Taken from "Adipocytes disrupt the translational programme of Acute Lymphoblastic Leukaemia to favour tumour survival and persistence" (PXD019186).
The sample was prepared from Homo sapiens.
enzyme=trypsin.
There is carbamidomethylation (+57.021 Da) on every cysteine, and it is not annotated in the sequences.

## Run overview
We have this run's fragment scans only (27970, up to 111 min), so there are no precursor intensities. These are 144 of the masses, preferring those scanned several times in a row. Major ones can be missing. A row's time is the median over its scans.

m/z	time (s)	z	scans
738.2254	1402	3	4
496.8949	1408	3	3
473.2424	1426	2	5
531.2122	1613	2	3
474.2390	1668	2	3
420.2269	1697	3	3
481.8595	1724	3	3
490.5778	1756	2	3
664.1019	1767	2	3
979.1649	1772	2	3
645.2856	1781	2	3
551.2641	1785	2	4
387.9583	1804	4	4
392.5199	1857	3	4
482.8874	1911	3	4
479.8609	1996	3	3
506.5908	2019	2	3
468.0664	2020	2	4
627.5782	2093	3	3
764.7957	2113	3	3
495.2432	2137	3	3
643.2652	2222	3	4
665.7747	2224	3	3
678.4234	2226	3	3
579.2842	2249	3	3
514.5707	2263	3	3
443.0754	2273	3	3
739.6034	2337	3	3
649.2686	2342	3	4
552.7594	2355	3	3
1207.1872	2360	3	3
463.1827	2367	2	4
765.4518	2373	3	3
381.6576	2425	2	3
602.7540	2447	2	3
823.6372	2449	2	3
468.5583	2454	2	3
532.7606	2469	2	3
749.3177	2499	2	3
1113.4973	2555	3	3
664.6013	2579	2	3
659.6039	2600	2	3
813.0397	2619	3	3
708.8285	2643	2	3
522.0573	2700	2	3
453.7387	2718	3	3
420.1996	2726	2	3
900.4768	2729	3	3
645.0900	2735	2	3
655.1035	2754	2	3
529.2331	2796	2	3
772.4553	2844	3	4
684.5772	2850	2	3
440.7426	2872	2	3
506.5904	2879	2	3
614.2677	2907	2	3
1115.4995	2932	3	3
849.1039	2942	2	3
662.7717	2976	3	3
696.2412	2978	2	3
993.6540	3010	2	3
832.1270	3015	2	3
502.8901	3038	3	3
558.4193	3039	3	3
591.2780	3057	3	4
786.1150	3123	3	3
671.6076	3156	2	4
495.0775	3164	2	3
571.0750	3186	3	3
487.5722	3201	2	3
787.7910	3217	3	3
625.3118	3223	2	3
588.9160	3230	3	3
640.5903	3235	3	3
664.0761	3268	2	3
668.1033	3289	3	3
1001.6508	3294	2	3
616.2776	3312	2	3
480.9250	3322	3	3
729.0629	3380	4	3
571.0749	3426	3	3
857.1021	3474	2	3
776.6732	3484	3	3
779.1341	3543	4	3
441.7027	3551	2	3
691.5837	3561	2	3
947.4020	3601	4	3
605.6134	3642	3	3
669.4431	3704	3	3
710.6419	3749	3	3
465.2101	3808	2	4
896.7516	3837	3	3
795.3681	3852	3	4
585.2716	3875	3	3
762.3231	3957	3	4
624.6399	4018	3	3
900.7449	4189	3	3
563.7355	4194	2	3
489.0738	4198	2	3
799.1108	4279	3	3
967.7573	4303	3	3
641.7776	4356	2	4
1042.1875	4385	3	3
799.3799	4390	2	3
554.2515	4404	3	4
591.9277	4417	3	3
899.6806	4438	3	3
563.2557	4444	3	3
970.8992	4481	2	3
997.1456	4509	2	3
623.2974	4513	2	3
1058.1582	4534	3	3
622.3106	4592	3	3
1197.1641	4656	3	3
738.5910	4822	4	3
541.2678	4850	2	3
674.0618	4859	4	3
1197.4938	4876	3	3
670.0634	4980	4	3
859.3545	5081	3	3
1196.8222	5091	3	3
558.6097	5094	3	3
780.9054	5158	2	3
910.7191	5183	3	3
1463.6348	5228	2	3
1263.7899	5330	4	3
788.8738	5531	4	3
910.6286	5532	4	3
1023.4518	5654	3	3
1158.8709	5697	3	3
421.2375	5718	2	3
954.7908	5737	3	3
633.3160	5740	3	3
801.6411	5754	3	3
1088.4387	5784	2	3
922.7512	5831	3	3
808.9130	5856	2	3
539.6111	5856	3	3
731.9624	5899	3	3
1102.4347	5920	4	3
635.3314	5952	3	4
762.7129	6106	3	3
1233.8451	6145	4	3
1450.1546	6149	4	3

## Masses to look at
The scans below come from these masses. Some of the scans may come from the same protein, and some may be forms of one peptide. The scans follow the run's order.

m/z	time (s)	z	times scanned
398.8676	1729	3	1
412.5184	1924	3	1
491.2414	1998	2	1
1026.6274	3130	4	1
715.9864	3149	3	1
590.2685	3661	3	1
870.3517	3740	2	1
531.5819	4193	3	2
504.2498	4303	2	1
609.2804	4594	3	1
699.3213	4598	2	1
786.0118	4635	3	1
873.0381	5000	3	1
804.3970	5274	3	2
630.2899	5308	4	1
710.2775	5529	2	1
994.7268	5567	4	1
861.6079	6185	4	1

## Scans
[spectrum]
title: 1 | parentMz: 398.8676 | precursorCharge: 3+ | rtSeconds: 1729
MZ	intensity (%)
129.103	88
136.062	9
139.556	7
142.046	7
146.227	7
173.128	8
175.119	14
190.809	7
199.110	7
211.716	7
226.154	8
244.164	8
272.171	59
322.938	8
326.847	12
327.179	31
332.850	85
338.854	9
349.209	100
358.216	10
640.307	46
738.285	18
Sequence: KSIKPSDS(+79.97)PR
Certainty: medium
Alternatives: KSIKPS(+79.97)DSPR, very low
The site of the modification is ambiguous.
From: Zinc finger protein 592 (ZNF592, Q92610)
Explained peaks under the best match: 175.12 y1; 272.17 y2; 738.29 y6; 640.31 y6-98; 199.11 b2-17

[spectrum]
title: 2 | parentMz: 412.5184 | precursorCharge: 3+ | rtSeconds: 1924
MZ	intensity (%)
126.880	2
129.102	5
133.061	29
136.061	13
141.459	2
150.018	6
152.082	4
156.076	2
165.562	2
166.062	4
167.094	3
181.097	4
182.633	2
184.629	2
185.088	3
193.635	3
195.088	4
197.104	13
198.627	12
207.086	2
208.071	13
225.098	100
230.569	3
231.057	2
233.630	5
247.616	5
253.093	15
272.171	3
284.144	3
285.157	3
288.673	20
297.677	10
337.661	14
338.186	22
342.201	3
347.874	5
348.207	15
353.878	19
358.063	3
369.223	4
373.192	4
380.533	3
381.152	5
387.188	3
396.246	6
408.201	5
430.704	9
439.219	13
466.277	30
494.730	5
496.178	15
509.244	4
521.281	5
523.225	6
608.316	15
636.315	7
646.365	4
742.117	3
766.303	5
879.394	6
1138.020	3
Sequence: SHLGNVHDQDN
Certainty: high
From: PEST proteolytic signal-containing nuclear protein (PCNP, Q8WW12)
Explained peaks: 133.06 y1; 225.10 b2; 338.19 b3; 509.24 b5; 608.32 b6; 373.19 b7(2+); 430.70 b8(2+); 494.73 b9(2+); 231.06 y2-17; 207.09 b2-18; 197.10 a2; 285.16 int LGN; 381.15 int HDQ; 408.20 int GNVH; 496.18 int HDQD

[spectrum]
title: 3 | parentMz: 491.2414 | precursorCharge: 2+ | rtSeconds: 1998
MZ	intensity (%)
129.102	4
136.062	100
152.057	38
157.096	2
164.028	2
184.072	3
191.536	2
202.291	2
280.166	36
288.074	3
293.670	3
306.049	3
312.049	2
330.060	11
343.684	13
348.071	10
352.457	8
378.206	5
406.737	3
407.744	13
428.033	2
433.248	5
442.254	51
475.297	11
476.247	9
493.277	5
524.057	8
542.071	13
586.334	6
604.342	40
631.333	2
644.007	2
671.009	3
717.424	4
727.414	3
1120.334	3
Sequence: S(+79.97)PLEATRK
Certainty: high
From: Zinc finger protein 592 (ZNF592, Q92610)
Explained peaks: 475.30 y4; 604.34 y5; 717.42 y6; 407.74 y7(2+); 129.10 y1-18; 586.33 y5-18; 293.67 y5-18(2+); 280.17 b3-98; 442.25 precursor-98(2+)

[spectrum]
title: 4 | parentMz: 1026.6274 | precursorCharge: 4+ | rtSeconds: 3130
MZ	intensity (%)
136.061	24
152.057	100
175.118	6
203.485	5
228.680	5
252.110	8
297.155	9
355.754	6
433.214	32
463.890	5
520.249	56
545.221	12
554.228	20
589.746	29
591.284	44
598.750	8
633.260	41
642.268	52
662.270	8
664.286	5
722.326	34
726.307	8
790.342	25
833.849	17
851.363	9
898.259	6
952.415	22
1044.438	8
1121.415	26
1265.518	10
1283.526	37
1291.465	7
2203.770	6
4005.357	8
Sequence: HNSDAHSTTSSASPAQSPCYSNQS(+79.97)DDGS(+79.97)DTEMASGSNR
Certainty: very low
Alternatives: HNSDAHSTTSSASPAQSPCYS(+79.97)NQSDDGS(+79.97)DTEMASGSNR, very low; HNSDAHSTTSSASPAQSPCY(+79.97)SNQSDDGS(+79.97)DTEMASGSNR, very low; HNSDAHSTTSSASPAQS(+79.97)PCYSNQSDDGS(+79.97)DTEMASGSNR, very low
The site of the modification is ambiguous.
From: SIN3-HDAC complex-associated factor (SINHCAF, Q9NP50), if the peptide is right
Explained peaks under the best match: 175.12 y1; 433.21 y4; 520.25 y5; 591.28 y6; 722.33 y7; 851.36 y8; 952.42 y9; 1291.47 y12; 252.11 b2; 662.27 b6; 598.75 b12(2+); 1283.53 b13; 642.27 b13(2+); 726.31 b15(2+); 790.34 b16(2+); 833.85 b17(2+); 554.23 b11-18(2+); 589.75 b12-18(2+); 1265.52 b13-18; 633.26 b13-18(2+); 297.16 int PAQ

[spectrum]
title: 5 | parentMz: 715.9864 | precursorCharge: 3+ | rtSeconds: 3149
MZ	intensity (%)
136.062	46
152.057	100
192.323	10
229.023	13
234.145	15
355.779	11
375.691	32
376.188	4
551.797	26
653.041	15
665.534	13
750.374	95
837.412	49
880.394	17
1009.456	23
Sequence: KASLQS(+79.97)GQEGAGDSPGSQFSK
Certainty: low
Alternatives: KAS(+79.97)LQSGQEGAGDSPGSQFSK, very low
The site of the modification is ambiguous.
From: Forkhead box protein O1 (FOXO1, Q12778)
Explained peaks under the best match: 234.15 y2; 750.37 y7; 375.69 y7(2+); 837.41 y8; 1009.46 y10; 880.39 b8

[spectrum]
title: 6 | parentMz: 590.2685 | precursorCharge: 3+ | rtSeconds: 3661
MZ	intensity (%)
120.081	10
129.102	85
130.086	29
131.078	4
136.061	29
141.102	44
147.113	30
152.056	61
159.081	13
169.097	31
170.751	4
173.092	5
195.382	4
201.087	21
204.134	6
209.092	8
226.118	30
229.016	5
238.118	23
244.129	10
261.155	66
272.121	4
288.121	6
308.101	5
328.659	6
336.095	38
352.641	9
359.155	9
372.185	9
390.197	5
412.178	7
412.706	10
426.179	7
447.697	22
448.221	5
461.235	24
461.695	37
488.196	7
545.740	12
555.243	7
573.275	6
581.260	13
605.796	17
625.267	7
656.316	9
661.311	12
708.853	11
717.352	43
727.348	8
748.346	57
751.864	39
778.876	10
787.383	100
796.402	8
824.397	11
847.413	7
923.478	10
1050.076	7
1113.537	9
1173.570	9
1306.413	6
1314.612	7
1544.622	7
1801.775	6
Sequence: PAS(+79.97)PDRFAVSAEAENK
Certainty: high
From: Protein KHNYN (KHNYN, O15037)
Explained peaks: 147.11 y1; 261.16 y2; 390.20 y3; 461.24 y4; 661.31 y6; 748.35 y7; 847.41 y8; 717.35 y13(2+); 169.10 b2; 336.10 b3; 352.64 b6(2+); 426.18 b7(2+); 461.70 b8(2+); 129.10 y1-18; 130.09 y1-17; 244.13 y2-17; 372.19 y3-18; 751.86 y14-98(2+); 787.38 y15-98(2+); 238.12 b3-98; 824.40 b8-98; 412.71 b8-98(2+); 923.48 b9-98; 545.74 b10-18(2+); 581.26 b11-18(2+); 605.80 b12-98(2+); 141.10 a2; 308.10 a3; 173.09 int AE-28; 201.09 int AE; 272.12 int AEA; 288.12 int SAE; 359.16 int SAEA; 120.08 imm. F

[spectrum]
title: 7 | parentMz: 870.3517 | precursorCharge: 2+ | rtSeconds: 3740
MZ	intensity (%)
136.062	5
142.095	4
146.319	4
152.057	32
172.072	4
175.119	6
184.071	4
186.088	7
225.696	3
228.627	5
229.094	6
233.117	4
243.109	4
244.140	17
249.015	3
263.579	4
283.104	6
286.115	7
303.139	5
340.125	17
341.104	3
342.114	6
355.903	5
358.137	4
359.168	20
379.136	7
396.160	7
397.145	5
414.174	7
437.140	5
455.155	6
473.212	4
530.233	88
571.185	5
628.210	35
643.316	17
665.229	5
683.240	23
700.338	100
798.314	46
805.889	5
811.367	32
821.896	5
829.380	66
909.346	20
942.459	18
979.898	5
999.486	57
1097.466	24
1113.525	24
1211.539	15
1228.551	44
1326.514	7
Sequence: GGGGGQDNGLEGLGNDS(+79.97)R
Certainty: high
From: U1 small nuclear ribonucleoprotein 70 kDa (SNRNP70, P08621)
Explained peaks: 175.12 y1; 342.11 y2; 571.19 y4; 628.21 y5; 798.31 y7; 1097.47 y10; 1326.51 y12; 172.07 b3; 229.09 b4; 286.12 b5; 414.17 b6; 244.14 y2-98; 359.17 y3-98; 473.21 y4-98; 530.23 y5-98; 643.32 y6-98; 700.34 y7-98; 829.38 y8-98; 909.35 y8-18; 942.46 y9-98; 999.49 y10-98; 1113.53 y11-98; 1228.55 y12-98; 396.16 b6-18; 397.15 b6-17; 683.24 b9-17; 186.09 int GQ; 243.11 int GGQ; 358.14 int QDN

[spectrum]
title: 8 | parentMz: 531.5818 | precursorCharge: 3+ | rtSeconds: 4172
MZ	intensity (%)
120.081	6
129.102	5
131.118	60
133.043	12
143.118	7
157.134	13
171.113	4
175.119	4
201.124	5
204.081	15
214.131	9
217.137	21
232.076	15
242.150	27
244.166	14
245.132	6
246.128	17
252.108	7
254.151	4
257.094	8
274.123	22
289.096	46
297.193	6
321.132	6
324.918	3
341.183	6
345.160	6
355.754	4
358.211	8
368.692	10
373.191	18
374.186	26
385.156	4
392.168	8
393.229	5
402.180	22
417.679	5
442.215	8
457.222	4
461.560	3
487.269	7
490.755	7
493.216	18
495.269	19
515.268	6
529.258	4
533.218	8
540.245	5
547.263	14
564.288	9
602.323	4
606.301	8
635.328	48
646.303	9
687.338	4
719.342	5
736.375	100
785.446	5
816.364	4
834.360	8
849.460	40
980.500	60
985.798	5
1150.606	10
Sequence: LCAGIMITAS(+79.97)HNPK
Certainty: fairly high
From: Phosphopentomutase (PGM2, Q96G03)
Explained peaks: 244.17 y2; 358.21 y3; 495.27 y4; 834.36 y7; 417.68 y7(2+); 274.12 b2; 345.16 b3; 402.18 b4; 515.27 b5; 646.30 b6; 129.10 y1-18; 341.18 y3-17; 564.29 y5-98; 635.33 y6-98; 736.38 y7-98; 368.69 y7-98(2+); 849.46 y8-98; 980.50 y9-98; 490.76 y9-98(2+); 1150.61 y11-98; 246.13 a2; 374.19 a4; 487.27 a5; 143.12 int GI-28; 171.11 int GI; 204.08 int CA-28; 217.14 int IM-28; 232.08 int CA; 242.15 int AGI; 245.13 int IM; 252.11 int HN; 289.10 int CAG; 373.19 int AGIM; 133.04 imm. C(cam)

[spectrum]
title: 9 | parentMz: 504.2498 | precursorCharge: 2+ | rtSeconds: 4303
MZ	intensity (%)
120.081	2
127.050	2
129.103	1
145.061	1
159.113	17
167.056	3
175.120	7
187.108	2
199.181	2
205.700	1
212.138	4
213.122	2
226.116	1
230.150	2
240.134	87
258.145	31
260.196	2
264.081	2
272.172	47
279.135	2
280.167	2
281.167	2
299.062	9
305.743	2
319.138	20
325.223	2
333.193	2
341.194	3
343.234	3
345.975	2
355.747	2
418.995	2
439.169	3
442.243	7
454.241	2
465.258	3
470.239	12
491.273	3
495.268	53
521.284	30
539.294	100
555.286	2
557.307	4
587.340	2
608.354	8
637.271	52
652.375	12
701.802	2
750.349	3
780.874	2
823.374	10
Sequence: GSLLPTS(+79.97)PR
Certainty: high
From: Isoform 2 of Bromodomain-containing protein 8 (BRD8, Q9H0E9-2) (or a close relative)
Explained peaks: 175.12 y1; 272.17 y2; 439.17 y3; 637.27 y5; 319.14 y5(2+); 750.35 y6; 145.06 b2; 258.15 b3; 341.19 y3-98; 442.24 y4-98; 539.29 y5-98; 652.38 y6-98; 127.05 b2-18; 240.13 b3-18; 230.15 a3

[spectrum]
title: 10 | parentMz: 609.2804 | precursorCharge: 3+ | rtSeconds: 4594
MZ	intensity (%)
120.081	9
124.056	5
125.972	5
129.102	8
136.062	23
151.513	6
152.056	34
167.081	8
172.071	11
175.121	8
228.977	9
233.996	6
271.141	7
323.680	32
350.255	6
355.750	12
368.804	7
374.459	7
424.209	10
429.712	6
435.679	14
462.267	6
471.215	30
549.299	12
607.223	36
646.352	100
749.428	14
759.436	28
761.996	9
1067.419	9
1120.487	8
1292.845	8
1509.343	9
Sequence: DRS(+79.97)PAPS(+79.97)PVLPSSSLR
Certainty: fairly high
From: Cullin-9 (CUL9, Q8IWT3)
Explained peaks: 175.12 y1; 462.27 y4; 549.30 y5; 646.35 y6; 323.68 y6(2+); 759.44 y7; 607.22 b5; 435.68 b8-98(2+)

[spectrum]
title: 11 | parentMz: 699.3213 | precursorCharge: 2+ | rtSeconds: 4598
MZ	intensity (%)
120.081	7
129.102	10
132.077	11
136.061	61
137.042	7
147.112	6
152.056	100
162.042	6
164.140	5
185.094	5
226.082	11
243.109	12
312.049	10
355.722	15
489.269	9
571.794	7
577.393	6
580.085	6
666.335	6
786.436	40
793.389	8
Sequence: not identified

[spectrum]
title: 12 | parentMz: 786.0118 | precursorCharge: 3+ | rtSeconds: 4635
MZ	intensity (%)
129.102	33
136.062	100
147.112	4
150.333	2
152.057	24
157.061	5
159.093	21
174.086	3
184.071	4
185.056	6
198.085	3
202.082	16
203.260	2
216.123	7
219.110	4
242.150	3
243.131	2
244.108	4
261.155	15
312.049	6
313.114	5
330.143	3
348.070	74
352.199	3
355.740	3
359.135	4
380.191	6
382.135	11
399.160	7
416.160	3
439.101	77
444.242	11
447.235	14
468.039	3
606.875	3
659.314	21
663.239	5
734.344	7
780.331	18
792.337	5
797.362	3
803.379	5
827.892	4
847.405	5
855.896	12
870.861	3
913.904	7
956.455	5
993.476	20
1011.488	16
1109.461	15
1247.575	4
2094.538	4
Sequence: SNQSLGWGDSSKPVSS(+79.97)PDWNK
Certainty: medium
Alternatives: SNQSLGWGDSSKPVS(+79.97)SPDWNK, very low
The site of the modification is ambiguous.
From: Trinucleotide repeat-containing gene 6A protein (TNRC6A, Q8NDV7)
Explained peaks under the best match: 147.11 y1; 261.16 y2; 447.24 y3; 659.31 y5; 1109.46 y9; 792.34 y14(2+); 913.90 y16(2+); 202.08 b2; 330.14 b3; 1247.58 b12; 129.10 y1-18; 1011.49 y9-98; 184.07 b2-18; 185.06 b2-17; 313.11 b3-17; 399.16 b4-18; 174.09 a2; 780.33 precursor-17(3+); 359.14 int WGD; 663.24 int PVSS(+79.97)PD; 159.09 imm. W

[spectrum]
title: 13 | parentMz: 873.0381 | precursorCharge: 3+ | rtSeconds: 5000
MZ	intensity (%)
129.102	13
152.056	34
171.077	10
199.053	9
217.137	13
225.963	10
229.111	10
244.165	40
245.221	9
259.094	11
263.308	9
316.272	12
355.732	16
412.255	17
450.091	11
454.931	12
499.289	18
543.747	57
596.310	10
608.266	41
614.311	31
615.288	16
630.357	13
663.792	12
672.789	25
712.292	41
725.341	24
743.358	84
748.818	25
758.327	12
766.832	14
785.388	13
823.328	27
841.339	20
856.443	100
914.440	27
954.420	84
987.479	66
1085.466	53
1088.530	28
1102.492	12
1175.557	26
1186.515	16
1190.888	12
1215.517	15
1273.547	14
Sequence: SKDHFGLEGDEESTMLEDSVS(+79.97)PK
Certainty: high
From: Talin-1 (TLN1, Q9Y490)
Explained peaks: 244.17 y2; 712.29 y6; 841.34 y7; 954.42 y8; 1085.47 y9; 1186.52 y10; 1273.55 y11; 615.29 b5; 785.39 b7; 914.44 b8; 543.75 b10(2+); 1215.52 b11; 608.27 b11(2+); 672.79 b12(2+); 766.83 b14(2+); 129.10 y1-18; 412.26 y4-98; 499.29 y5-98; 614.31 y6-98; 743.36 y7-98; 823.33 y7-18; 856.44 y8-98; 987.48 y9-98; 1088.53 y10-98; 1175.56 y11-98; 663.79 b12-18(2+); 758.33 b14-17(2+); 259.09 int EE

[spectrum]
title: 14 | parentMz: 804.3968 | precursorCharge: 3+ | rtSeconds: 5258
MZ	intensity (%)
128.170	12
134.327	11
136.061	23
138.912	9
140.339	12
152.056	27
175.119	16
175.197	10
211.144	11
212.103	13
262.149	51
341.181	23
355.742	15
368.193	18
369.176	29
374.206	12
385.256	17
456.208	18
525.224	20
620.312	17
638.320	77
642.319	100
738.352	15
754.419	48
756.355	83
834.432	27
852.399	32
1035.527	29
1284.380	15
Sequence: VLHSSNPVPLYAPNLS(+79.97)PPADSR
Certainty: fairly high
From: Zinc finger protein 592 (ZNF592, Q92610)
Explained peaks: 175.12 y1; 262.15 y2; 642.32 y6; 638.32 b6; 368.19 b7(2+); 834.43 b8; 1035.53 y10-98; 620.31 b6-18; 211.14 int PL; 212.10 int NP; 374.21 int PLY

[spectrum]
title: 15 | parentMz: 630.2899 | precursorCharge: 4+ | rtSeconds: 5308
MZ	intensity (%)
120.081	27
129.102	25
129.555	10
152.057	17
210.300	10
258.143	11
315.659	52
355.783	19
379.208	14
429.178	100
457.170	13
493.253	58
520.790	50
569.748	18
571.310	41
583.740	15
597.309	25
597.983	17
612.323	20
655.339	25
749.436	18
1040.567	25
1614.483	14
Sequence: (-17.03)-QES(+79.97)FEAEKDHITPSLLHNGFR
Certainty: fairly high
From: Zinc finger protein 592 (ZNF592, Q92610)
Explained peaks: 379.21 y3; 493.25 y4; 315.66 y5(2+); 1040.57 y9; 520.79 y9(2+); 571.31 y10(2+); 612.32 y16(3+); 655.34 y17(3+); 457.17 b4-98; 583.74 b10-98(2+); 258.14 int EK; 120.08 imm. F

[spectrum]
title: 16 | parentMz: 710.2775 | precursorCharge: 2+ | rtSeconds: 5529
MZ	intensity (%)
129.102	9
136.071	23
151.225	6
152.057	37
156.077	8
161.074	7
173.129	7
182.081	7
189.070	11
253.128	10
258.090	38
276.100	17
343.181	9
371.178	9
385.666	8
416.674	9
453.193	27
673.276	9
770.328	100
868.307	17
Sequence: unassigned

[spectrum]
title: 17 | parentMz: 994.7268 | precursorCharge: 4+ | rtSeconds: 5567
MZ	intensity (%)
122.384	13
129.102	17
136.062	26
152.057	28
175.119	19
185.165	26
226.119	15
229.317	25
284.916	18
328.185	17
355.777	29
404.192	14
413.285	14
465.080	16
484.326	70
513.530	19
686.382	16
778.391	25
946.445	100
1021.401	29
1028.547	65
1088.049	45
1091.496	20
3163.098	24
Sequence: none found

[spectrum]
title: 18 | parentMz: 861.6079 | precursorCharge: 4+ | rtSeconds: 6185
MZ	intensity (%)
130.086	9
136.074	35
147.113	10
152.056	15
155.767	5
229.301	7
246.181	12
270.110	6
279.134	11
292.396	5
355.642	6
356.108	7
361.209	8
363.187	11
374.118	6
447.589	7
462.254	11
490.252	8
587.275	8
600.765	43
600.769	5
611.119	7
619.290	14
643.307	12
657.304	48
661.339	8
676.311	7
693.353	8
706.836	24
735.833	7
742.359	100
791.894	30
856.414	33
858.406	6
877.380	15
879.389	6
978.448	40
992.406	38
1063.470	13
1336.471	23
Sequence: unknown

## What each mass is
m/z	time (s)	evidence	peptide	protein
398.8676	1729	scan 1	KSIKPSDS(+79.97)PR (site uncertain)	ZNF592
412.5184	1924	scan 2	SHLGNVHDQDN	PCNP
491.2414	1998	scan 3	S(+79.97)PLEATRK	ZNF592
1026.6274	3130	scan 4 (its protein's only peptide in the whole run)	HNSDAHSTTSSASPAQSPCYSNQS(+79.97)DDGS(+79.97)DTEMASGSNR (only a guess)	SINHCAF, if the peptide is right (rests on one peptide)
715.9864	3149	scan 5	KASLQS(+79.97)GQEGAGDSPGSQFSK (site uncertain)	FOXO1
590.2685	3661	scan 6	PAS(+79.97)PDRFAVSAEAENK	KHNYN
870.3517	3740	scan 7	GGGGGQDNGLEGLGNDS(+79.97)R	SNRNP70
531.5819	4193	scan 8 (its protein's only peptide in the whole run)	LCAGIMITAS(+79.97)HNPK	PGM2 (rests on one peptide)
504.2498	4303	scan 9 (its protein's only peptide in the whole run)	GSLLPTS(+79.97)PR	BRD8 (or a close relative) (rests on one peptide)
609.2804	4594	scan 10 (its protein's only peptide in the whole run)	DRS(+79.97)PAPS(+79.97)PVLPSSSLR	CUL9 (rests on one peptide)
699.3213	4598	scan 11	unknown	-
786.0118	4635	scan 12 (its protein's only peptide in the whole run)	SNQSLGWGDSSKPVSS(+79.97)PDWNK (site uncertain)	TNRC6A (rests on one peptide)
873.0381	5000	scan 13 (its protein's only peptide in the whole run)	SKDHFGLEGDEESTMLEDSVS(+79.97)PK	TLN1 (rests on one peptide)
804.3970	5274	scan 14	VLHSSNPVPLYAPNLS(+79.97)PPADSR	ZNF592
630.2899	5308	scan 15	(-17.03)-QES(+79.97)FEAEKDHITPSLLHNGFR	ZNF592
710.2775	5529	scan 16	unknown	-
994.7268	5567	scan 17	unknown	-
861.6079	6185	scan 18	unknown	-

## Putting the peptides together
- Scans 1, 3, 14 and 15: 4 peptides of Zinc finger protein 592 (ZNF592, Q92610). These scans cover residues 76-96, 334-350 and 558-579 of its 1267 residues.